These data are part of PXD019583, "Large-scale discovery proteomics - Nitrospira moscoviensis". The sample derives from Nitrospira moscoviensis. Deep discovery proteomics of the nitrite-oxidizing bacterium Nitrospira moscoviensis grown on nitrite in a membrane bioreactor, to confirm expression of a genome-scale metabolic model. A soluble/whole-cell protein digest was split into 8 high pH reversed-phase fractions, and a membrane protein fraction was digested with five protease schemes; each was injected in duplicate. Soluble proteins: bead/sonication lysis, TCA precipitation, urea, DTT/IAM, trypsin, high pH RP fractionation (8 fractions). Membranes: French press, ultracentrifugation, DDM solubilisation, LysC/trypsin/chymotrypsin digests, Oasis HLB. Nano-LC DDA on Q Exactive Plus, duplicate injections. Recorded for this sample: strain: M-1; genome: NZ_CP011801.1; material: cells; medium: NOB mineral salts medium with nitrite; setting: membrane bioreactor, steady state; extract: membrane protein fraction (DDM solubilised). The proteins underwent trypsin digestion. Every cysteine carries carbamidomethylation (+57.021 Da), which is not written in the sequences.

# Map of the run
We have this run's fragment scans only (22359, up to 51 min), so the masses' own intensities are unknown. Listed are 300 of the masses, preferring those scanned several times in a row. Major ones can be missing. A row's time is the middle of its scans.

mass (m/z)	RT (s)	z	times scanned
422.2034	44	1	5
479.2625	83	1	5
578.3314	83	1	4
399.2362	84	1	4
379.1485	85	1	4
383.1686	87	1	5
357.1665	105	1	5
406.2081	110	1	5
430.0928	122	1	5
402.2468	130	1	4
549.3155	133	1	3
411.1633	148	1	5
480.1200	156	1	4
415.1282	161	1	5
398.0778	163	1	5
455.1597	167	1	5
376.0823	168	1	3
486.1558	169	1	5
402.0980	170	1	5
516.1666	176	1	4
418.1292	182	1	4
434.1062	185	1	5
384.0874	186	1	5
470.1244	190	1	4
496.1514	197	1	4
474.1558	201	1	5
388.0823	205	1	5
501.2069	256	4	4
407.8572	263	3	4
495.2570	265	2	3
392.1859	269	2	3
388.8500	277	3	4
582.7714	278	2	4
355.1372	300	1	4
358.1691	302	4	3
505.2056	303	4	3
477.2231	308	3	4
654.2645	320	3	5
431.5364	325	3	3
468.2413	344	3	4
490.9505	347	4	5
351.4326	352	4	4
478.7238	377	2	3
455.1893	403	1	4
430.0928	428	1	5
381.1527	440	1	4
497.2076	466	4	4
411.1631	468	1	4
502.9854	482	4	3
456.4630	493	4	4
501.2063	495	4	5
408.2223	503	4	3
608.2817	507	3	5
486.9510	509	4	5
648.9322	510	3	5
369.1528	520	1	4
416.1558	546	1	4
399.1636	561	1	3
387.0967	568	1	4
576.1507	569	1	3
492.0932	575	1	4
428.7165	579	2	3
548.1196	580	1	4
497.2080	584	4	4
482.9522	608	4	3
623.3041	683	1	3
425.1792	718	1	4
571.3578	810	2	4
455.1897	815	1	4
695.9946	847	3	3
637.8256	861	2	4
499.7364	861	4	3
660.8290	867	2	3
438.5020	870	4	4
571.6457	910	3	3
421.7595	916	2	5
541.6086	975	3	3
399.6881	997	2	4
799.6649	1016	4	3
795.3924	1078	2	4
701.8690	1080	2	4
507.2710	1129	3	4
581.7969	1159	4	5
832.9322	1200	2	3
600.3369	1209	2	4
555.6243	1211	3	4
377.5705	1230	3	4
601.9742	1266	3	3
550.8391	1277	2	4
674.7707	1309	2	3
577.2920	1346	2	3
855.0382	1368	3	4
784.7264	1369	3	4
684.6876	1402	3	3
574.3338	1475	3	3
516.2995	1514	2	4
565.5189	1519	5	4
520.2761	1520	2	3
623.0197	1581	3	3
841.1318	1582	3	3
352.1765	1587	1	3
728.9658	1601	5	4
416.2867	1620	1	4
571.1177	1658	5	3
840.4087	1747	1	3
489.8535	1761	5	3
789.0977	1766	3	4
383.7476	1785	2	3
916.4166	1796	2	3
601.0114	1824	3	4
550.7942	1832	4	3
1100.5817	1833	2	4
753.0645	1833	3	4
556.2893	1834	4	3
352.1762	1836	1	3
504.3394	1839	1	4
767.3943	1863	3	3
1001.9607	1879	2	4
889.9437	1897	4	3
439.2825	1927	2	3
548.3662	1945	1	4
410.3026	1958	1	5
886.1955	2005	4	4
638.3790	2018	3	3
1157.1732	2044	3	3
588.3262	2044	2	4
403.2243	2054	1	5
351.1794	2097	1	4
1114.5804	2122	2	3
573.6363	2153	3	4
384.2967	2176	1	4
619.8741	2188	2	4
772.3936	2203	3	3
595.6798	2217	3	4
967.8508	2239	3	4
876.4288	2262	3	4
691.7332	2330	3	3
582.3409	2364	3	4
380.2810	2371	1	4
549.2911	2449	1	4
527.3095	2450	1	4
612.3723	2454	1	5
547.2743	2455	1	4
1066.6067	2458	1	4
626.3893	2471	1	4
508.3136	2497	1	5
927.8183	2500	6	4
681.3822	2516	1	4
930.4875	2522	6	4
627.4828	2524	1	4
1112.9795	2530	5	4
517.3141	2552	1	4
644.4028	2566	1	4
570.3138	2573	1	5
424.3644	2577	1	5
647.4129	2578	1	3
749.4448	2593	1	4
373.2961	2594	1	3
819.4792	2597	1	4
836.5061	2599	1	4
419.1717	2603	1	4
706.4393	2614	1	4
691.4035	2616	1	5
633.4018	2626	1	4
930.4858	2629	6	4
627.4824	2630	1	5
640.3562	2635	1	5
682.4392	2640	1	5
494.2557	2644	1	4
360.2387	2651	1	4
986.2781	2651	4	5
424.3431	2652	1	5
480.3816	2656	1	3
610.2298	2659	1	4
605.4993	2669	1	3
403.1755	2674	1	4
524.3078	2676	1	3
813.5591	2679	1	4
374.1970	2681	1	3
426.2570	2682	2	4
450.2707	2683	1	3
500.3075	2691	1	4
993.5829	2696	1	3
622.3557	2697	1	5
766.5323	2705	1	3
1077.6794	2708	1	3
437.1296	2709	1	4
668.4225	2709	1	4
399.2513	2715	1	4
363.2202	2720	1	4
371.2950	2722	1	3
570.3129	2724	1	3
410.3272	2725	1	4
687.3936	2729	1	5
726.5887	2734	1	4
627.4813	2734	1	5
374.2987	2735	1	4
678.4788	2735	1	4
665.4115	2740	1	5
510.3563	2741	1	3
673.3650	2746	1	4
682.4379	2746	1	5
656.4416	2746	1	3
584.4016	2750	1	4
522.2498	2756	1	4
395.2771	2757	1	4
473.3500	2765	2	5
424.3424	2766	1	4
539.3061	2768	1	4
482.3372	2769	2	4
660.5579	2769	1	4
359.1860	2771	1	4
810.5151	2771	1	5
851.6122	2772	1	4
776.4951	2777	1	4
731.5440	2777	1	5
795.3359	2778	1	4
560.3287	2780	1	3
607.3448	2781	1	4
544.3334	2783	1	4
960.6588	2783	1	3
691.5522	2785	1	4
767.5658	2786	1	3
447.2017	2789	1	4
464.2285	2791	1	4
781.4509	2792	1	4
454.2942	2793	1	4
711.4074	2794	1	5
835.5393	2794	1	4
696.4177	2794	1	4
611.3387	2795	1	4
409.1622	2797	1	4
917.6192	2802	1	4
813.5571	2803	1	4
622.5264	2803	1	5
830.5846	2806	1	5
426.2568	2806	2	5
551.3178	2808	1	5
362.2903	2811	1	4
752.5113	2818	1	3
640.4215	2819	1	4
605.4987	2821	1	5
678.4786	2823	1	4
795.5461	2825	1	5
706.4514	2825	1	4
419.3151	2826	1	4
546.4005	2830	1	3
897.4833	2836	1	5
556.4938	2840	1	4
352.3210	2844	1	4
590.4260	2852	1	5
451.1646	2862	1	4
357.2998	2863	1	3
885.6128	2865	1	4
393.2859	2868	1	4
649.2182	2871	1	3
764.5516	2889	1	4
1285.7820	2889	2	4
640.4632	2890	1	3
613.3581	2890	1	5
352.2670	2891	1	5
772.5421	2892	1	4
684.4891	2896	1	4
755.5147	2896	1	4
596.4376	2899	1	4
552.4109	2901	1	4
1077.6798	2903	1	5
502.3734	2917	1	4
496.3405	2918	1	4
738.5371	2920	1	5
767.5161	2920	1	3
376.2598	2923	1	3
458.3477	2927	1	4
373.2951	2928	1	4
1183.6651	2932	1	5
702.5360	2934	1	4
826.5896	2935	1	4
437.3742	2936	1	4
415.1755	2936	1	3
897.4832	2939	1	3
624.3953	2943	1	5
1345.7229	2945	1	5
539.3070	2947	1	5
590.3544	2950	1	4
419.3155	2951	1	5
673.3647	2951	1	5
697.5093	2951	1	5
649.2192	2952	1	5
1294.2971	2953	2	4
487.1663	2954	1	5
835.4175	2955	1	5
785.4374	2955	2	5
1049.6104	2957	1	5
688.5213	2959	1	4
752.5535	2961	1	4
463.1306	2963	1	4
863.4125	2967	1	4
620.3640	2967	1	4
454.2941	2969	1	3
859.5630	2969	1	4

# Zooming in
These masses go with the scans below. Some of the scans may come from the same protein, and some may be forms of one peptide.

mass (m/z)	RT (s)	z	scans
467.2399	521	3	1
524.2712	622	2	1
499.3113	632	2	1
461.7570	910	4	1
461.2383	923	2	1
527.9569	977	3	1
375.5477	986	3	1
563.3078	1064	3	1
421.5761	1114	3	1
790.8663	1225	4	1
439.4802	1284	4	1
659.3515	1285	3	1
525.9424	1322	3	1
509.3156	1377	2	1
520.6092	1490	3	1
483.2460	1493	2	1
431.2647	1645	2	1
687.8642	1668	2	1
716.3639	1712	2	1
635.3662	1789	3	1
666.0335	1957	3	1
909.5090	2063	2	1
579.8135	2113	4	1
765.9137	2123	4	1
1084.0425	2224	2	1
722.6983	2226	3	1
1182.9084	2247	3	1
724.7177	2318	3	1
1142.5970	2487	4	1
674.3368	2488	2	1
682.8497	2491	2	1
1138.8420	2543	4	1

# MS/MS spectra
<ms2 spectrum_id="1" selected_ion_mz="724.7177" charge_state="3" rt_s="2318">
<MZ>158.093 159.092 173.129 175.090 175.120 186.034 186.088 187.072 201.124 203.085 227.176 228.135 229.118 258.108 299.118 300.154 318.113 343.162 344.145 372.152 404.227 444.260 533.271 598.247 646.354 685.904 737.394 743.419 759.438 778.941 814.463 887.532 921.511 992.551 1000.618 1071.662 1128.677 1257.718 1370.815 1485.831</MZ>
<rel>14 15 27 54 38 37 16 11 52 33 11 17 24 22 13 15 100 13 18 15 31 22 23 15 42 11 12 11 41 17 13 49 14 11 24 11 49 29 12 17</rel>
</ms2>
Fragment annotation:
175.12	y1
404.23	y4
533.27	y5
646.35	y6
759.44	y7
887.53	y8
1000.62	y9
1071.66	y10
1128.68	y11
1257.72	y12
1370.82	y13
685.90	y13^2
1485.83	y14
743.42	y14^2
778.94	y15^2
814.46	y16^2
203.09	b2
318.11	b3
158.09	y1-17
175.09	a2
186.09	int(NA)
187.07	int(AD)
201.12	int(DL-28)
227.18	int(II)
228.14	int(LN)
229.12	int(DL)
258.11	int(AAD)
300.15	int(ADL)
343.16	int(DLN)
372.15	int(NAAD)
Leading candidate: MADLNAADLEGAIKIIEGTAR
Confidence: 99%
From: Large ribosomal subunit protein uL11 (rplK, A0A0K2G9T3)

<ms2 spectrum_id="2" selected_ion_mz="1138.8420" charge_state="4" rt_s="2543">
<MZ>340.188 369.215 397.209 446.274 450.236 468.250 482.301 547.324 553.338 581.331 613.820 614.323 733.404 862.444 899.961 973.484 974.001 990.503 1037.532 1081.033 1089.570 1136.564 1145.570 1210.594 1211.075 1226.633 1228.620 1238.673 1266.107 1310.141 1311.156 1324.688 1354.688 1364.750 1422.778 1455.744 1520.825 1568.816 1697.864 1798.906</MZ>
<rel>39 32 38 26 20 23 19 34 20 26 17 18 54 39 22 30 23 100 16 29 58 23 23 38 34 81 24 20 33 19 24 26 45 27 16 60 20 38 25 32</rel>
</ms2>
Fragment annotation:
446.27	y4
547.32	y5
733.40	y6
862.44	y7
990.50	y8
1089.57	y9
1226.63	y10
613.82	y10^2
1354.69	y11
1455.74	y12
1568.82	y13
1697.86	y14
1798.91	y15
899.96	y15^2
973.48	y16^2
1037.53	y17^2
1081.03	y18^2
1210.59	y20^2
1310.14	y22^2
468.25	b5
581.33	b6
1136.56	y19-17^2
1266.11	y21-17^2
450.24	b5-18
553.34	a6
340.19	int(PEI)
397.21	int(IGPE)
614.32	y10^2 isotope
Leading candidate: AIGPEILEDLVRLEGVNLAQMQSQFTELTQHVQEWTSLAR with an M+2 precursor
Confidence: 65%
Runners-up: AIGPEILEDLVRLEGVN[Deamidated]LAQMQSQFTELTQHVQEWTSLAR with an M+1 precursor (20%)
The extra dalton could be deamidation or an isotope peak.
From: Putative dCTP deaminase (NITMOv2_3786, A0A0K2GHR9)

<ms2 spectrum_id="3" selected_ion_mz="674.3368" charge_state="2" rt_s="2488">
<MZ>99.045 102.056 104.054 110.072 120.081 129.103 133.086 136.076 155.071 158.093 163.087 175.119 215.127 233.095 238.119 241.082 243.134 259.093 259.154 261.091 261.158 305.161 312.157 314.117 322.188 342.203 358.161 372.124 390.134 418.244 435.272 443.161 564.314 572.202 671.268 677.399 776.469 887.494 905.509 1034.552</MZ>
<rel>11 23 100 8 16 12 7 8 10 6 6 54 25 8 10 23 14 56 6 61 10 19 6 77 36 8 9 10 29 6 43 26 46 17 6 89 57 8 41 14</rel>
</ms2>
Fragment annotation:
175.12	y1
322.19	y2
435.27	y3
564.31	y4
677.40	y5
776.47	y6
905.51	y7
1034.55	y8
314.12	b3
443.16	b4
572.20	b5
671.27	b6
158.09	y1-17
305.16	y2-17
418.24	y3-17
887.49	y7-18
233.10	int(ME-28)
241.08	int(EE-18)
243.13	int(LE)
259.09	int(EE)
261.09	int(ME)
261.16	int(LF)
342.20	int(EVL)
358.16	int(EEV)
372.12	int(MEE-18)
390.13	int(MEE)
102.06	immonium E
104.05	immonium M
120.08	immonium F
Leading candidate: [Gln->pyro-Glu]-QAMEEVLELFR
Confidence: 99%
From: Putative dCTP deaminase (NITMOv2_3786, A0A0K2GHR9)

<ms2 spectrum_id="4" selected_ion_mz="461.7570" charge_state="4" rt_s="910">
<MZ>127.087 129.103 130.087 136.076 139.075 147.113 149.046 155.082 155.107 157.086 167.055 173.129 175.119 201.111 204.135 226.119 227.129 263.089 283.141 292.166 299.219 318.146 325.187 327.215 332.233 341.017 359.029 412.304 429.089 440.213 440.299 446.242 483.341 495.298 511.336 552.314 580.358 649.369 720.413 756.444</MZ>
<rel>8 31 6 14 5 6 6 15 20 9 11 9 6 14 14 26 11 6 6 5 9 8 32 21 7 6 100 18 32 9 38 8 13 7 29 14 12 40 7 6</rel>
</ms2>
Fragment annotation:
147.11	y1
204.14	y2
332.23	y3
495.30	y4
552.31	y5
649.37	y6
325.19	y6^2
327.22	b3
440.30	b4
511.34	b5
756.44	b8
129.10	y1-18
130.09	y1-17
155.11	b3-18^2
580.36	b6-18
299.22	a3
412.30	a4
483.34	a5
127.09	int(GP-28)
155.08	int(GP)
226.12	int(PQ)
283.14	int(GPQ)
292.17	int(YK)
318.15	int(PGY)
440.21	int(PQVD)
446.24	int(PGYK)
136.08	immonium Y
Leading candidate: RGLIASTGPQVDPGYKGK
Confidence: 99%
From: Putative dCTP deaminase (NITMOv2_3786, A0A0K2GHR9)

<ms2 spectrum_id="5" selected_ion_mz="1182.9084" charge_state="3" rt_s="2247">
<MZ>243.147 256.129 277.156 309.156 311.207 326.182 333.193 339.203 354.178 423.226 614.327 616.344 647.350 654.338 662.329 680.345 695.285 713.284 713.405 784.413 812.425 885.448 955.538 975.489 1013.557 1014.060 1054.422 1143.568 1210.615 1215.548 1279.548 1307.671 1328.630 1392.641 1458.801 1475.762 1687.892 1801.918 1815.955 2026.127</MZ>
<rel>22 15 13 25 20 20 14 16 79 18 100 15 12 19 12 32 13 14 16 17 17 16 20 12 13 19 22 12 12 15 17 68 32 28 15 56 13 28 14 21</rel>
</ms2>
Fragment annotation:
333.19	y2
885.45	y6
1210.62	y9
1307.67	y10
654.34	y10^2
1475.76	y12
1801.92	y16
713.28	b6
1054.42	b9
1279.55	b12
1392.64	b13
695.29	b6-18
1215.55	b12-64
1328.63	b13-64
256.13	int(PGT)
339.20	int(PGAI)
354.18	int(PGAQ)
423.23	int(PPID)
Leading candidate: PEHTM[Oxidation]TPPM[Oxidation]PGAIPGAQPGTAPAPPIDFLEYWK
Confidence: 90%
From: Uncharacterized protein (NITMOv2_3628, A0A0K2GGD6)

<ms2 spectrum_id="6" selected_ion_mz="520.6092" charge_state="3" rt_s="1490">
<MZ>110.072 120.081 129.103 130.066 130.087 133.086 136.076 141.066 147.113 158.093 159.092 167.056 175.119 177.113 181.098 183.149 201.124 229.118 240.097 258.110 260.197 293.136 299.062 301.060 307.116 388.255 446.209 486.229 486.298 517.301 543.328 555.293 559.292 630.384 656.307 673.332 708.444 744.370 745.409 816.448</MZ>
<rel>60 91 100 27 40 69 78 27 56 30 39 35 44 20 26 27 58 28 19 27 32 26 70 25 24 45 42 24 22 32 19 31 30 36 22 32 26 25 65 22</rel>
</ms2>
Fragment annotation:
147.11	y1
260.20	y2
388.26	y4
517.30	y5
630.38	y6
745.41	y7
816.45	y8
446.21	b4
559.29	b5
673.33	b6
744.37	b7
129.10	y1-18
130.09	y1-17
656.31	b6-17
258.11	int(AAD)
Leading candidate: KMADLNAADLEGAIK
Confidence: 99%
From: Large ribosomal subunit protein uL11 (rplK, A0A0K2G9T3)

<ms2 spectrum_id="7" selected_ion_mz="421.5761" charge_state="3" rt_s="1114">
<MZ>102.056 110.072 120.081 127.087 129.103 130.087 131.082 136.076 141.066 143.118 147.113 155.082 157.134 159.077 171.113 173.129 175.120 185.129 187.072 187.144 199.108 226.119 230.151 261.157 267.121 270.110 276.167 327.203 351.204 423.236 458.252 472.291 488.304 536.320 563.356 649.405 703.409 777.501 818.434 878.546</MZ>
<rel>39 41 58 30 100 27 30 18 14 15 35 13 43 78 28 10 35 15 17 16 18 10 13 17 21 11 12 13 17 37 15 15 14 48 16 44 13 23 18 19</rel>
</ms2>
Fragment annotation:
175.12	y1
276.17	y2
423.24	y3
536.32	y4
649.41	y5
777.50	y6
878.55	y7
488.30	y8^2
159.08	b2
141.07	b2-18
270.11	b3-18
131.08	a2
171.11	int(PT-28)
187.07	int(GE)
199.11	int(PT)
230.15	int(TK)
327.20	int(PTK)
102.06	immonium E
120.08	immonium F
Leading candidate: TGEPTKLLFTR
Confidence: 99%
From: Uncharacterized protein (NITMOv2_3628, A0A0K2GGD6)

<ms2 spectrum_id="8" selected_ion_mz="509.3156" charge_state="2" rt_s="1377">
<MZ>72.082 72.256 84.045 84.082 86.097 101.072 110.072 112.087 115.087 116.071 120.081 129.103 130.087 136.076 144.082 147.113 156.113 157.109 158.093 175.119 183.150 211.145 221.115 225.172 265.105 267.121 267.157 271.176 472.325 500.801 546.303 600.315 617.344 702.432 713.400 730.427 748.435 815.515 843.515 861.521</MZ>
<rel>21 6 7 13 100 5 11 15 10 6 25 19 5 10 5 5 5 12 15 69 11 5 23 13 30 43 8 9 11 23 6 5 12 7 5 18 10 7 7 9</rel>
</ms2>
Fragment annotation:
175.12	y1
472.33	y4
748.44	y6
861.52	y7
546.30	b4
617.34	b5
730.43	b6
843.52	b7
157.11	y1-18
158.09	y1-17
271.18	y2-17
600.32	b5-17
713.40	b6-17
702.43	a6
815.52	a7
500.80	precursor-17^2
84.05	immonium E-18
86.10	immonium L/I
112.09	immonium R-17
120.08	immonium F
Leading candidate: RLFEALLR
Confidence: 99%
From: gamma-glutamyl-gamma-aminobutyrate hydrolase (NITMOv2_0185, A0A0K2G6R9)

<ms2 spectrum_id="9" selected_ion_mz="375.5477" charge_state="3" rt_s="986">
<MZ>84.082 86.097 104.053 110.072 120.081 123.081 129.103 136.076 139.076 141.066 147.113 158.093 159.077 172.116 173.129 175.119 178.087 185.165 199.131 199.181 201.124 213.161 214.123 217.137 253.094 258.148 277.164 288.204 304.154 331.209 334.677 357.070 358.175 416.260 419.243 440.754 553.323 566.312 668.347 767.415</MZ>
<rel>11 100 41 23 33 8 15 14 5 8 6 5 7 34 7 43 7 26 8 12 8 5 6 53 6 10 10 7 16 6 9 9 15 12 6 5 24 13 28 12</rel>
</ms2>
Fragment annotation:
175.12	y1
288.20	y2
416.26	y3
553.32	y4
277.16	y4^2
668.35	y5
334.68	y5^2
767.42	y6
440.75	y7^2
158.09	y1-17
217.14	a2
185.17	int(LV-28)
213.16	int(LV)
253.09	int(DH)
86.10	immonium L/I
104.05	immonium M
110.07	immonium H
Leading candidate: MILVDHQIR
Confidence: 99%
From: Putative dCTP deaminase (NITMOv2_3786, A0A0K2GHR9)

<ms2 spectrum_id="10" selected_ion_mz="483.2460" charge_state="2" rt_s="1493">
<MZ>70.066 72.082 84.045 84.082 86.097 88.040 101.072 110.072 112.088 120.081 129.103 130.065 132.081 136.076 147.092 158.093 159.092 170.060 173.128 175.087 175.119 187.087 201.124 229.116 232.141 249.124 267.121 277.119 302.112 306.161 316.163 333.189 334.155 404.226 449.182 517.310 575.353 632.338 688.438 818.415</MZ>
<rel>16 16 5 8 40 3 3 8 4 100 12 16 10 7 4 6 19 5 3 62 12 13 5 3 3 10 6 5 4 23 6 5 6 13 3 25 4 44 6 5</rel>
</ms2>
Fragment annotation:
175.12	y1
232.14	y2
333.19	y3
404.23	y4
517.31	y5
632.34	y6
818.42	y7
334.16	b2
449.18	b3
158.09	y1-17
316.16	y3-17
306.16	a2
201.12	int(DL-28)
229.12	int(DL)
302.11	int(WD)
86.10	immonium L/I
88.04	immonium D
112.09	immonium R-17
120.08	immonium F
159.09	immonium W
Leading candidate: FWDLATGR
Confidence: 99%
From: Uncharacterized protein (NITMOv2_3628, A0A0K2GGD6)

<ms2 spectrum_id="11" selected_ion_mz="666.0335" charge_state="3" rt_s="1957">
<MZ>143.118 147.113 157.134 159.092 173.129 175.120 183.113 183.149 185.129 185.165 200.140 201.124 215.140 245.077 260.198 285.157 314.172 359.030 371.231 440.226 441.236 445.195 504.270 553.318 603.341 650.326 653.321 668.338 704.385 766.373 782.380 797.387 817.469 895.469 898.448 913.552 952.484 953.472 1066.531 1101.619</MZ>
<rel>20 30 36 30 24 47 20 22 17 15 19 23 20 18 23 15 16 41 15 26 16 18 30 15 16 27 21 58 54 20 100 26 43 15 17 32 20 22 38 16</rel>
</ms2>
Fragment annotation:
147.11	y1
260.20	y2
504.27	y4
603.34	y5
704.39	y6
817.47	y7
1101.62	y10
440.23	b4
668.34	b6
782.38	b7
895.47	b8
952.48	b9
1066.53	b10
371.23	y3-18
650.33	b6-18
173.13	int(TV-28)
183.11	int(TV-18)
201.12	int(TV)
215.14	int(LT)
245.08	int(DE)
285.16	int(NIG)
445.20	int(TVDE)
Leading candidate: RGPELDNIGNLLTVDEIK
Confidence: 99%
From: Putative Monoheme cytochrome c (NITMOv2_0733, A0A0K2G8I5)

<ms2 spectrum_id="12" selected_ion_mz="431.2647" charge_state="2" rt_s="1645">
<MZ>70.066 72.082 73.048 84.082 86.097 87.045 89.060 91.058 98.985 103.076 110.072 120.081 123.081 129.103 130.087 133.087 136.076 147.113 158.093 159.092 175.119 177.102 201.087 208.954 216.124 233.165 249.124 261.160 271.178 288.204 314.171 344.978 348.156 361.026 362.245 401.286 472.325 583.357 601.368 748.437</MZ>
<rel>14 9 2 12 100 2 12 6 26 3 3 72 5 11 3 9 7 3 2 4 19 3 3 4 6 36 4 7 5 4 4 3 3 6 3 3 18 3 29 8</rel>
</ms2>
Against scan 8, the neutral mass is about 156.10 Da lighter. Shared peaks include that scan's y1, y4 and y6.
Fragment annotation:
175.12	y1
288.20	y2
401.29	y3
472.33	y4
601.37	y5
748.44	y6
261.16	b2
158.09	y1-17
271.18	y2-17
583.36	y5-18
233.17	a2
201.09	int(EA)
314.17	int(EAL)
348.16	int(FEA)
86.10	immonium L/I
120.08	immonium F
Leading candidate: LFEALLR
Confidence: 99%
From: gamma-glutamyl-gamma-aminobutyrate hydrolase (NITMOv2_0185, A0A0K2G6R9)

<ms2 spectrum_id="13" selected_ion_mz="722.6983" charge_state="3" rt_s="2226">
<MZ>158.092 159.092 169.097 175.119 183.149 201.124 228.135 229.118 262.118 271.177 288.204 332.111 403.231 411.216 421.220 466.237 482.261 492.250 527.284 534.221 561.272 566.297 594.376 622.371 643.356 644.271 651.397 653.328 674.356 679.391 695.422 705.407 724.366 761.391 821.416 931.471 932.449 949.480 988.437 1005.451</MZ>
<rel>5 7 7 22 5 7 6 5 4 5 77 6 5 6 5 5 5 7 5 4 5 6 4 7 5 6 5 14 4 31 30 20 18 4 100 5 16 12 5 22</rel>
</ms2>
Fragment annotation:
175.12	y1
288.20	y2
403.23	y3
566.30	y4
653.33	y5
724.37	y6
821.42	y7
411.22	y7^2
949.48	y8
527.28	b5
674.36	b6
761.39	b7
1005.45	b9
158.09	y1-17
271.18	y2-17
931.47	y8-18
932.45	y8-17
466.24	y8-18^2
988.44	b9-17
169.10	int(PA)
201.12	int(DL-28)
228.14	int(VQ)
229.12	int(DL)
262.12	int(NF)
332.11	int(SED)
534.22	int(PASYD)
Leading candidate: LGIENFSEDLVQPASYDLR
Confidence: 99%
From: Putative dCTP deaminase (NITMOv2_3786, A0A0K2GHR9)

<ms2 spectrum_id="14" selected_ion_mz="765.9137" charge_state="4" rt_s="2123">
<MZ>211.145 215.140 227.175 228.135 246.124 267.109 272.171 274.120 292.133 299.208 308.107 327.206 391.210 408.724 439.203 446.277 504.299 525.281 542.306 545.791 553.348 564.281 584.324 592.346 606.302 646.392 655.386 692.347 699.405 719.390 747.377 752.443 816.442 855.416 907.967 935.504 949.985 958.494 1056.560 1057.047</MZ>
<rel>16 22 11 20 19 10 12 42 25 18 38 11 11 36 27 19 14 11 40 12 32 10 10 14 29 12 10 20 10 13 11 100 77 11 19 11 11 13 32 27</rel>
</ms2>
Fragment annotation:
606.30	y5
719.39	y6
816.44	y7
408.72	y7^2
391.21	b3
504.30	b4
545.79	b10^2
907.97	b16^2
958.49	b17^2
542.31	y5-64
655.39	y6-64
752.44	y7-64
584.32	b5-17
949.99	b17-17^2
1056.56	b19-18^2
1057.05	b19-17^2
Leading candidate: AYRIPPYGTALLMTHETLTIPINM[Oxidation]IGR with an M+2 precursor
Confidence: 90%
From: Putative dCTP deaminase (NITMOv2_3786, A0A0K2GHR9)

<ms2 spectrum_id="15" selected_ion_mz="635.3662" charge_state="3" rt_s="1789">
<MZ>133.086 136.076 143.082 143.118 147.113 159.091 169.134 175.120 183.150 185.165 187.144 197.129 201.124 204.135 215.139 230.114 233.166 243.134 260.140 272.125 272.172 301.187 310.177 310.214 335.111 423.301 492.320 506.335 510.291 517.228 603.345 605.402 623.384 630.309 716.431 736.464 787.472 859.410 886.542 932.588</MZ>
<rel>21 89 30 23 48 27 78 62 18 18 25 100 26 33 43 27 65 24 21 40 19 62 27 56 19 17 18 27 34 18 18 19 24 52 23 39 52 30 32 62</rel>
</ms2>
Fragment annotation:
147.11	y1
310.18	y2
510.29	y4
623.38	y5
736.46	y6
932.59	y8
230.11	b2
859.41	b8
310.21	int(IPV)
423.30	int(IIPV)
136.08	immonium Y
Leading candidate: TQKEGDSIIPVIITVYK
Confidence: 99%
From: Large ribosomal subunit protein uL11 (rplK, A0A0K2G9T3)

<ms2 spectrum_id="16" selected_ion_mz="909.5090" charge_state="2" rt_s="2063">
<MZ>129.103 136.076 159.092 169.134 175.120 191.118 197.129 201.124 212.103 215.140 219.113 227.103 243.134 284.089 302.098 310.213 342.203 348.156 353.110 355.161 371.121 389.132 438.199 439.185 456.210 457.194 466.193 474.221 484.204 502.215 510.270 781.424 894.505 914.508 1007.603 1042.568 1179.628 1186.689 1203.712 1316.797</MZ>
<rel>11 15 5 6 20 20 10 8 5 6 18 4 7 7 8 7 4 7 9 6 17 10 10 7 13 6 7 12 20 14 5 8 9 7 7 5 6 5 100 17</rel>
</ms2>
Fragment annotation:
175.12	y1
781.42	y6
894.51	y7
1203.71	y10
1316.80	y11
302.10	b3
389.13	b4
502.22	b5
1186.69	y10-17
284.09	b3-18
371.12	b4-18
484.20	b5-18
474.22	a5
169.13	int(PV-28)
197.13	int(PV)
201.12	int(SI)
215.14	int(IT)
310.21	int(IPV)
136.08	immonium Y
Leading candidate: EGDSIIPVIITVYKDR
Confidence: 99%
From: Large ribosomal subunit protein uL11 (rplK, A0A0K2G9T3)

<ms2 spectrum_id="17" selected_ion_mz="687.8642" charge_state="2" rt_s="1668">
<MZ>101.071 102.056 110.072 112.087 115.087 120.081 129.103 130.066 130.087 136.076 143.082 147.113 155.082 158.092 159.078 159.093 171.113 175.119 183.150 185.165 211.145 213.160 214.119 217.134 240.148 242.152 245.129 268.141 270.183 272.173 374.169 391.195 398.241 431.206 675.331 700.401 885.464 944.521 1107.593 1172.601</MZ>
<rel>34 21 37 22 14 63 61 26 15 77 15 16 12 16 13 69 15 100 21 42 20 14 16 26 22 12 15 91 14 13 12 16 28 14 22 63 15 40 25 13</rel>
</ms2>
Fragment annotation:
175.12	y1
391.20	y3
700.40	y6
944.52	y8
1107.59	y9
268.14	b2
431.21	b3
675.33	b5
885.46	b7
158.09	y1-17
374.17	y3-17
240.15	a2
183.15	int(PL-28)
185.17	int(LV-28)
211.15	int(PL)
213.16	int(LV)
217.13	int(PF-28)
245.13	int(PF)
101.07	immonium Q
102.06	immonium E
112.09	immonium R-17
120.08	immonium F
136.08	immonium Y
Leading candidate: [Gln->pyro-Glu]-QRYPFPLVSER
Confidence: 99%
From: gamma-glutamyl-gamma-aminobutyrate hydrolase (NITMOv2_0185, A0A0K2G6R9)

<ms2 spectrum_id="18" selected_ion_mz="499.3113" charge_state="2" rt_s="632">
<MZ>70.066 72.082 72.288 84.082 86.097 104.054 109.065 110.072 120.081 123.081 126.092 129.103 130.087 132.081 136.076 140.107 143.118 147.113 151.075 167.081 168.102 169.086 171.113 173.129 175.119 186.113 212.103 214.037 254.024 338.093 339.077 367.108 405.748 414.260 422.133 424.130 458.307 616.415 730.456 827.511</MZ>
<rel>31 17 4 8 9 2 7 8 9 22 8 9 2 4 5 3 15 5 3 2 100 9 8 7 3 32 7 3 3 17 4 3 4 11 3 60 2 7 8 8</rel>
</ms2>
Fragment annotation:
147.11	y1
616.42	y5
730.46	y6
827.51	y7
414.26	y7^2
171.11	b2
129.10	y1-18
130.09	y1-17
405.75	y7-17^2
143.12	a2
70.07	immonium P
72.08	immonium V
84.08	immonium K-17
86.10	immonium L/I
Leading candidate: VAPNSLLRK
Confidence: 99%
From: gamma-glutamyl-gamma-aminobutyrate hydrolase (NITMOv2_0185, A0A0K2G6R9)

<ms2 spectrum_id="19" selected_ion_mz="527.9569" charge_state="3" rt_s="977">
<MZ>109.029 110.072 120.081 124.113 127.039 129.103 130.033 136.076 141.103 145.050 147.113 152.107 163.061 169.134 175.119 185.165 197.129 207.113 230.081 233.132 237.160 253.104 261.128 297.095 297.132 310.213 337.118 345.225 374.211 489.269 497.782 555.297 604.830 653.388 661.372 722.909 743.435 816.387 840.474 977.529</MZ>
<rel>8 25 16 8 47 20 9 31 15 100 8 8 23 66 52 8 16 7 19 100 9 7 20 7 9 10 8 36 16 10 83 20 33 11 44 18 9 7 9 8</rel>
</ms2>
Fragment annotation:
175.12	y1
345.23	y3
497.78	y8^2
555.30	y9^2
604.83	y10^2
661.37	y11^2
261.13	b2
374.21	b3
840.47	y7-17
977.53	y8-17
489.27	y8-17^2
197.13	b2-64
310.21	b3-64
233.13	a2
110.07	immonium H
Leading candidate: M[Oxidation]ILVDHQIRDAVR
Confidence: 99%
From: Putative dCTP deaminase (NITMOv2_3786, A0A0K2GHR9)

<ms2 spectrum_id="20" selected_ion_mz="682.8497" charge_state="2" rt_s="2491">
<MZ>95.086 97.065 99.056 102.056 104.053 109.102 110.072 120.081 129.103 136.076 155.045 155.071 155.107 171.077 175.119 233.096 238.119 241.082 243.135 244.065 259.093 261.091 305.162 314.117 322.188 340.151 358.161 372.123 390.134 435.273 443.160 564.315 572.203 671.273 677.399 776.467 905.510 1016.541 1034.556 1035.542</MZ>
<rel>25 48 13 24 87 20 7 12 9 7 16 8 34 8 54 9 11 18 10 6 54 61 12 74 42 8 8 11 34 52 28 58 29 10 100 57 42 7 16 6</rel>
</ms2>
Relative to scan 3, the neutral mass is about 17.03 Da heavier. The peaks in common include scan 3's y1, y2, y3, y4, y5, y6, y7 and y8.
Fragment annotation:
175.12	y1
322.19	y2
435.27	y3
564.32	y4
677.40	y5
776.47	y6
905.51	y7
1034.56	y8
305.16	y2-17
1016.54	y8-18
314.12	b3-17
443.16	b4-17
572.20	b5-17
671.27	b6-17
233.10	int(ME-28)
241.08	int(EE-18)
243.14	int(LE)
259.09	int(EE)
261.09	int(ME)
340.15	int(EEV-18)
358.16	int(EEV)
372.12	int(MEE-18)
390.13	int(MEE)
102.06	immonium E
104.05	immonium M
120.08	immonium F
Leading candidate: QAMEEVLELFR
Confidence: 99%
From: Putative dCTP deaminase (NITMOv2_3786, A0A0K2GHR9)

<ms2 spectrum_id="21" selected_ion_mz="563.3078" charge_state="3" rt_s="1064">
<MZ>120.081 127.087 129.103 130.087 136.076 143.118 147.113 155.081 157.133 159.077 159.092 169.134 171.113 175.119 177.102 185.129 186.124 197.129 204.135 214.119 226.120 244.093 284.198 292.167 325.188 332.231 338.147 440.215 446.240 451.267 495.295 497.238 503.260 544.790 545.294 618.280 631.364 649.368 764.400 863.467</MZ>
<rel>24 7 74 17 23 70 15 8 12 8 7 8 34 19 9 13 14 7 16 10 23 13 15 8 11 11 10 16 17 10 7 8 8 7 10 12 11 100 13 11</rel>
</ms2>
Against scan 4, the neutral mass is about 156.10 Da lighter. Recurring here: scan 4's y1, y2, y3, y4, y6 and y6^2. Moved by the same mass: scan 4's b3 to 171.11 (b2 here), b4 to 284.20 (b3 here).
Fragment annotation:
147.11	y1
204.14	y2
332.23	y3
495.30	y4
649.37	y6
325.19	y6^2
764.40	y7
863.47	y8
544.79	y10^2
171.11	b2
284.20	b3
129.10	y1-18
130.09	y1-17
186.12	y2-18
143.12	a2
127.09	int(GP-28)
155.08	int(GP)
157.13	int(IA-28)
159.08	int(AS)
185.13	int(IA)
226.12	int(PQ)
292.17	int(YK)
440.22	int(PQVD)
446.24	int(PGYK)
503.26	int(PGYKG)
136.08	immonium Y
Leading candidate: GLIASTGPQVDPGYKGK
Confidence: 99%
From: Putative dCTP deaminase (NITMOv2_3786, A0A0K2GHR9)

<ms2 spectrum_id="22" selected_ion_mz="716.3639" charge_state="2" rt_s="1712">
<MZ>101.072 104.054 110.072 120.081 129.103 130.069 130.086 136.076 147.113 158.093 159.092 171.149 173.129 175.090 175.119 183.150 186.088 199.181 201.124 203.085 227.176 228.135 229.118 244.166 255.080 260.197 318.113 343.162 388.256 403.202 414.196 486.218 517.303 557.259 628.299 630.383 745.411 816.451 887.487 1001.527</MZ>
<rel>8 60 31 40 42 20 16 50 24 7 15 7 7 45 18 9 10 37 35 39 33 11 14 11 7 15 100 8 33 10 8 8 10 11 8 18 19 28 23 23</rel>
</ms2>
Compared with scan 6, this peptide measures about 128.09 Da lighter. Shared peaks include that scan's y1, y2, y4, y5, y6, y7 and y8. Moved by the same mass: that scan's b4 to 318.11 (b3 here).
Fragment annotation:
147.11	y1
260.20	y2
388.26	y4
517.30	y5
630.38	y6
745.41	y7
816.45	y8
887.49	y9
1001.53	y10
203.09	b2
318.11	b3
129.10	y1-18
130.09	y1-17
175.09	a2
158.09	int(NA-28)
186.09	int(NA)
201.12	int(DL-28)
228.14	int(LN)
229.12	int(DL)
343.16	int(DLN)
414.20	int(ADLN)
104.05	immonium M
Leading candidate: MADLNAADLEGAIK
Confidence: 99%
From: Large ribosomal subunit protein uL11 (rplK, A0A0K2G9T3)

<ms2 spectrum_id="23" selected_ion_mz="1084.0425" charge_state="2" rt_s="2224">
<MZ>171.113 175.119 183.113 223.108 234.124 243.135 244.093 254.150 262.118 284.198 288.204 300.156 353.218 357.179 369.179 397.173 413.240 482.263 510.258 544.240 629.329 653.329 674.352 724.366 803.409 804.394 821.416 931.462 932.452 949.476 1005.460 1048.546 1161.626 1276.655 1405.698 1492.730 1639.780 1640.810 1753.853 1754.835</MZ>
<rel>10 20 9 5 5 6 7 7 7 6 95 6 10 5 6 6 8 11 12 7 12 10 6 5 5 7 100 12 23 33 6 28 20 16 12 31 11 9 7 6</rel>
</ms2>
Fragment annotation:
175.12	y1
288.20	y2
653.33	y5
724.37	y6
821.42	y7
949.48	y8
1048.55	y9
1161.63	y10
1276.66	y11
1405.70	y12
1492.73	y13
1753.85	y15
171.11	b2
284.20	b3
413.24	b4
674.35	b6
1005.46	b9
803.41	y7-18
804.39	y7-17
931.46	y8-18
932.45	y8-17
510.26	b5-17
234.12	int(NF-28)
243.14	int(IE)
244.09	int(EN)
262.12	int(NF)
300.16	int(GIE)
357.18	int(IEN)
Leading candidate: LGIENFSEDLVQPASYDLR with an M+1 precursor
Confidence: 99%
From: Putative dCTP deaminase (NITMOv2_3786, A0A0K2GHR9)

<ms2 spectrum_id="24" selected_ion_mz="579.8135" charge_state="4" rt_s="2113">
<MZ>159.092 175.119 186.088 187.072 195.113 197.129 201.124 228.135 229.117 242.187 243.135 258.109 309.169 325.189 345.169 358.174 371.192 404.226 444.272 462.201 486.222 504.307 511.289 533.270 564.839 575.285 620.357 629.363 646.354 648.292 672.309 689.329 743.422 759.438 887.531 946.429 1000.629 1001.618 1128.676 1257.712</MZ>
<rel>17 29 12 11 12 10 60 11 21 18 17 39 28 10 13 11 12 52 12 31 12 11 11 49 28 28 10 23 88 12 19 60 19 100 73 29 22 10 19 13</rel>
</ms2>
Against scan 1, this peptide measures about 144.09 Da heavier. Recurring here: that scan's y5, y6, y7, y8, y9, y11, y12 and y14^2. Shifted by that mass: that scan's b3 to 462.20 (b4 here).
Fragment annotation:
175.12	y1
404.23	y4
533.27	y5
646.35	y6
759.44	y7
887.53	y8
444.27	y8^2
1000.63	y9
1128.68	y11
564.84	y11^2
1257.71	y12
629.36	y12^2
743.42	y14^2
462.20	b4
575.29	b5
689.33	b6
345.17	b6^2
946.43	b9
620.36	y12-18^2
511.29	b5-64
672.31	b6-17
186.09	int(NA)
187.07	int(AD)
201.12	int(DL-28)
228.14	int(LN)
229.12	int(DL)
242.19	int(IK)
243.14	int(LE)
258.11	int(AAD)
371.19	int(AADL)
Leading candidate: KM[Oxidation]ADLNAADLEGAIKIIEGTAR
Confidence: 99%
From: Large ribosomal subunit protein uL11 (rplK, A0A0K2G9T3)

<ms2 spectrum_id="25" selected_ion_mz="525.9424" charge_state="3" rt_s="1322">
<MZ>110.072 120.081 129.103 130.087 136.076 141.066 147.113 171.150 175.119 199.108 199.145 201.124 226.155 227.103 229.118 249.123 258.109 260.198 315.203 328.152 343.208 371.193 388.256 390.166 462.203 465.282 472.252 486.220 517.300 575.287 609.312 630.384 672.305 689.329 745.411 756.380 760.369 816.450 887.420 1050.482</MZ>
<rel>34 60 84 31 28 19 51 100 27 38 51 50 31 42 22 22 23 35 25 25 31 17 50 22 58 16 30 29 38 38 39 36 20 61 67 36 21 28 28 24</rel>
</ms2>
Compared with scan 6, this peptide measures about 16.00 Da heavier. Recurring here: that scan's y1, y2, y4, y5, y6, y7 and y8. Moved by the same mass: scan 6's b4 to 462.20, b5 to 575.29, b6 to 689.33, b7 to 760.37.
Fragment annotation:
147.11	y1
260.20	y2
388.26	y4
517.30	y5
630.38	y6
745.41	y7
816.45	y8
462.20	b4
575.29	b5
689.33	b6
760.37	b7
129.10	y1-18
130.09	y1-17
672.31	b6-17
258.11	int(AAD)
371.19	int(AADL)
Leading candidate: KM[Oxidation]ADLNAADLEGAIK
Confidence: 99%
From: Large ribosomal subunit protein uL11 (rplK, A0A0K2G9T3)
Apparently also in the isolation window: VVTPEYMFHEAPR, 3+, precursor 525.93. Ions: y1 175.12, b2 199.15, y3 343.21, y4 472.25, y5 609.31, y6 756.38, y7 887.42, y8 1050.48

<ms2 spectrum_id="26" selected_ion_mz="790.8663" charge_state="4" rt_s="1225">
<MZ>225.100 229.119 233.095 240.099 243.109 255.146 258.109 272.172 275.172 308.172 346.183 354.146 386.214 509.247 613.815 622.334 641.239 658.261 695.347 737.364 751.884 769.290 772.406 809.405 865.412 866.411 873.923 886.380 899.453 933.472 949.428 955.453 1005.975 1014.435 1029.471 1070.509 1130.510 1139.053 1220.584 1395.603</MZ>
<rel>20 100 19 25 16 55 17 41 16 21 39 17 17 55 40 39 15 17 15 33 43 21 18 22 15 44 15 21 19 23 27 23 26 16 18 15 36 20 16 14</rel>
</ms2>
Fragment annotation: -
Leading candidate: no confident match

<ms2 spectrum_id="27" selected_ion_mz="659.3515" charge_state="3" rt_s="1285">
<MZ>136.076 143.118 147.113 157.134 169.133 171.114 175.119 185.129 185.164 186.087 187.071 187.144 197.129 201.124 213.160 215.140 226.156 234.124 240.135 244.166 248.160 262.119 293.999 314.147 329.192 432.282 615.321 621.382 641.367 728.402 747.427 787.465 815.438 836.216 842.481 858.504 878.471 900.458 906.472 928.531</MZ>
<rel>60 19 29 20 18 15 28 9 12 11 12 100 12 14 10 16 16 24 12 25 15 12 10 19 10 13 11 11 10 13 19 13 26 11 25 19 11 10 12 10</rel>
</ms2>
Fragment annotation: -
Leading candidate: not identified

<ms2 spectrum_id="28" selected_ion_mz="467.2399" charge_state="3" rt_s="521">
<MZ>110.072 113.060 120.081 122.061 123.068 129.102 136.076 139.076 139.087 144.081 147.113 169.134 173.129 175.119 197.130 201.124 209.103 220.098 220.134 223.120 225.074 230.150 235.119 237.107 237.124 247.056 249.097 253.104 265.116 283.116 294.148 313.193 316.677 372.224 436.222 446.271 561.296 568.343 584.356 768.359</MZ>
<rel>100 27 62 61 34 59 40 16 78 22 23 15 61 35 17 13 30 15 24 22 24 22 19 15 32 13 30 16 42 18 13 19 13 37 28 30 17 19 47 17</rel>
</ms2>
Fragment annotation:
147.11	y1
294.15	y2
436.22	y4
316.68	y6^2
201.12	b2
768.36	b8
129.10	y1-18
230.15	y2-64
372.22	y4-64
568.34	y6-64
173.13	a2
110.07	immonium H
Leading candidate: SIAHTGNSPVAAM[Oxidation]K
Confidence: 90%
From: GMP synthase [glutamine-hydrolyzing] (guaA, A0A0K2GB03)

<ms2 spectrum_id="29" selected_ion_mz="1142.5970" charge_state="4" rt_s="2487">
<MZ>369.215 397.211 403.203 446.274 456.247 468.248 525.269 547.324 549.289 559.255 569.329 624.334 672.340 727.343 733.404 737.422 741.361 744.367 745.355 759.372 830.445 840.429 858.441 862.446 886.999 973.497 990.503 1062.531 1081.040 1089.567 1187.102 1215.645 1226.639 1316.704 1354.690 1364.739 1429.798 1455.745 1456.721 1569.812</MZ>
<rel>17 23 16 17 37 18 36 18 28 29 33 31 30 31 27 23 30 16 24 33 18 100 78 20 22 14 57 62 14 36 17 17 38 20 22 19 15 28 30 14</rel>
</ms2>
Fragment annotation:
446.27	y4
547.32	y5
733.40	y6
862.45	y7
990.50	y8
1089.57	y9
1226.64	y10
1354.69	y11
1455.75	y12
973.50	y16^2
1081.04	y18^2
468.25	b5
840.43	y14-18^2
397.21	int(IGPE)
Leading candidate: AIGPEILEDLVRLEGVNLAQM[Oxidation]QSQFTELTQHVQEWTSLAR with an M+1 precursor
Confidence: 80%
Runners-up: AIGPEILEDLVRLEGVN[Deamidated]LAQM[Oxidation]QSQFTELTQHVQEWTSLAR (5%)
The extra dalton could be deamidation or an isotope peak.
From: Putative dCTP deaminase (NITMOv2_3786, A0A0K2GHR9)

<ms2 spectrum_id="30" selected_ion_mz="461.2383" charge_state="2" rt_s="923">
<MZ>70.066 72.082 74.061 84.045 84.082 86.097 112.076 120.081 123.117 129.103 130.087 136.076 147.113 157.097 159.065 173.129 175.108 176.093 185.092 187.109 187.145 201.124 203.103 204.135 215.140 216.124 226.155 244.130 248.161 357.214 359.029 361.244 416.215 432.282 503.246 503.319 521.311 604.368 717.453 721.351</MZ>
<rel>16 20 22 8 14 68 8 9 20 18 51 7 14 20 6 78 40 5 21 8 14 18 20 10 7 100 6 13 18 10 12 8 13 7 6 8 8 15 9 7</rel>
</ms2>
Fragment annotation:
147.11	y1
204.14	y2
416.22	y4
503.25	y5
721.35	y7
201.12	b2
129.10	y1-18
130.09	y1-17
187.11	y2-17
173.13	a2
70.07	immonium P
84.08	immonium K-17
86.10	immonium L/I
120.08	immonium F
Leading candidate: SIAFSPDGK
Confidence: 99%
From: Uncharacterized protein (NITMOv2_3628, A0A0K2GGD6)

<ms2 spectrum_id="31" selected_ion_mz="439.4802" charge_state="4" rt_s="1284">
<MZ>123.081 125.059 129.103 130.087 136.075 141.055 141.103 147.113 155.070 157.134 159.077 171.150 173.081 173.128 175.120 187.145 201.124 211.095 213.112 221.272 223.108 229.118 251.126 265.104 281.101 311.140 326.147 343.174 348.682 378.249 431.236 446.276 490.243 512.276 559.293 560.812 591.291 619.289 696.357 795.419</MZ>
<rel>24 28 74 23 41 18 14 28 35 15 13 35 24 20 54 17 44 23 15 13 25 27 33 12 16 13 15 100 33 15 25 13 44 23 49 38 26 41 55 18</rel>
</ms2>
Fragment annotation:
175.12	y1
431.24	y4
559.29	y5
696.36	y6
348.68	y6^2
795.42	y7
512.28	y9^2
343.17	b3
490.24	b4
619.29	b5
326.15	b3-17
591.29	a5
Leading candidate: RADFELDLVHQANAR
Confidence: 99%
From: gamma-glutamyl-gamma-aminobutyrate hydrolase (NITMOv2_0185, A0A0K2G6R9)

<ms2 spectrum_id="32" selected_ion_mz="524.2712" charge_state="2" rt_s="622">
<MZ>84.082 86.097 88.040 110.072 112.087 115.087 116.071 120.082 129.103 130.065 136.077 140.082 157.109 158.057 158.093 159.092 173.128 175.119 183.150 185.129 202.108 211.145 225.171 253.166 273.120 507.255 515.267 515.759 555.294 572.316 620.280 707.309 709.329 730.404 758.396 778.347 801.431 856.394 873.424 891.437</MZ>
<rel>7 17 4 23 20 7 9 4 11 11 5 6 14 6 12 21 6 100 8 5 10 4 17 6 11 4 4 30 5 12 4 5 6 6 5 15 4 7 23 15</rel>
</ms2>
Fragment annotation:
175.12	y1
620.28	y5
707.31	y6
778.35	y7
891.44	y8
572.32	b6
758.40	b7
873.42	b8
157.11	y1-18
158.09	y1-17
273.12	y2-17
253.17	b2-17
555.29	b6-17
856.39	b8-17
730.40	a7
515.27	precursor-18^2
515.76	precursor-17^2
185.13	int(LA)
86.10	immonium L/I
88.04	immonium D
112.09	immonium R-17
159.09	immonium W
Leading candidate: RLASGSWDR
Confidence: 99%
From: Uncharacterized protein (NITMOv2_3628, A0A0K2GGD6)

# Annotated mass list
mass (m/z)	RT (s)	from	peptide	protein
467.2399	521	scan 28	SIAHTGNSPVAAM[Oxidation]K	guaA
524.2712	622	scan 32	RLASGSWDR	Uncharacterized protein (A0A0K2GGD6)
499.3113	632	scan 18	VAPNSLLRK	gamma-glutamyl-gamma-aminobutyrate hydrolase (A0A0K2G6R9)
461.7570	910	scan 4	RGLIASTGPQVDPGYKGK	Putative dCTP deaminase (A0A0K2GHR9)
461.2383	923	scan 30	SIAFSPDGK	Uncharacterized protein (A0A0K2GGD6)
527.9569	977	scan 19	M[Oxidation]ILVDHQIRDAVR	Putative dCTP deaminase (A0A0K2GHR9)
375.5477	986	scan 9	MILVDHQIR	Putative dCTP deaminase (A0A0K2GHR9)
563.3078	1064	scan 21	GLIASTGPQVDPGYKGK	Putative dCTP deaminase (A0A0K2GHR9)
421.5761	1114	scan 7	TGEPTKLLFTR	Uncharacterized protein (A0A0K2GGD6)
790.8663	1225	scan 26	not assigned	-
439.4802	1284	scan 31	RADFELDLVHQANAR	gamma-glutamyl-gamma-aminobutyrate hydrolase (A0A0K2G6R9)
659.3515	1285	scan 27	not assigned	-
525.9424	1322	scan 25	KM[Oxidation]ADLNAADLEGAIK	rplK
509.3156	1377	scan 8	RLFEALLR	gamma-glutamyl-gamma-aminobutyrate hydrolase (A0A0K2G6R9)
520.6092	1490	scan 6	KMADLNAADLEGAIK	rplK
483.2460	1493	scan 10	FWDLATGR	Uncharacterized protein (A0A0K2GGD6)
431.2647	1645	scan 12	LFEALLR	gamma-glutamyl-gamma-aminobutyrate hydrolase (A0A0K2G6R9)
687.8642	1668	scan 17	[Gln->pyro-Glu]-QRYPFPLVSER	gamma-glutamyl-gamma-aminobutyrate hydrolase (A0A0K2G6R9)
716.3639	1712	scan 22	MADLNAADLEGAIK	rplK
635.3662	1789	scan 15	TQKEGDSIIPVIITVYK	rplK
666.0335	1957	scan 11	RGPELDNIGNLLTVDEIK	Putative Monoheme cytochrome c (A0A0K2G8I5)
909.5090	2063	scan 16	EGDSIIPVIITVYKDR	rplK
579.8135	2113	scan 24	KM[Oxidation]ADLNAADLEGAIKIIEGTAR	rplK
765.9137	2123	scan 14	AYRIPPYGTALLMTHETLTIPINM[Oxidation]IGR with an M+2 precursor	Putative dCTP deaminase (A0A0K2GHR9)
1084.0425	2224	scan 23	LGIENFSEDLVQPASYDLR with an M+1 precursor	Putative dCTP deaminase (A0A0K2GHR9)
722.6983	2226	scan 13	LGIENFSEDLVQPASYDLR	Putative dCTP deaminase (A0A0K2GHR9)
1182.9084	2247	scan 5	PEHTM[Oxidation]TPPM[Oxidation]PGAIPGAQPGTAPAPPIDFLEYWK	Uncharacterized protein (A0A0K2GGD6)
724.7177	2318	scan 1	MADLNAADLEGAIKIIEGTAR	rplK
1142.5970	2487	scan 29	AIGPEILEDLVRLEGVNLAQM[Oxidation]QSQFTELTQHVQEWTSLAR with an M+1 precursor (uncertain)	Putative dCTP deaminase (A0A0K2GHR9)
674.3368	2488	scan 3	[Gln->pyro-Glu]-QAMEEVLELFR	Putative dCTP deaminase (A0A0K2GHR9)
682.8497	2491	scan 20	QAMEEVLELFR	Putative dCTP deaminase (A0A0K2GHR9)
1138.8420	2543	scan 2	AIGPEILEDLVRLEGVNLAQMQSQFTELTQHVQEWTSLAR with an M+2 precursor (uncertain)	Putative dCTP deaminase (A0A0K2GHR9)

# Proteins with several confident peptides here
- Scans 1, 6, 15, 16, 22, 24 and 25: 6 peptides of Large ribosomal subunit protein uL11 (rplK, A0A0K2G9T3). These scans cover residues 46-64 and 112-133 of its 141 residues.
- Scans 2, 3, 4, 9, 13, 14, 19, 20, 21, 23 and 29: 8 peptides of Putative dCTP deaminase (NITMOv2_3786, A0A0K2GHR9). These scans cover residues 1-13, 17-35, 60-86, 96-113, 159-198 and 239-249 of its 304 residues.
- Scans 5, 7, 10, 30 and 32: 5 peptides of Uncharacterized protein (NITMOv2_3628, A0A0K2GGD6). These scans cover residues 2-34, 120-130, 315-322 and 336-353 of its 366 residues.
- Scans 8, 12, 17, 18 and 31: 5 peptides of gamma-glutamyl-gamma-aminobutyrate hydrolase (NITMOv2_0185, A0A0K2G6R9). These scans cover residues 83-108, 159-167 and 232-239 of its 246 residues.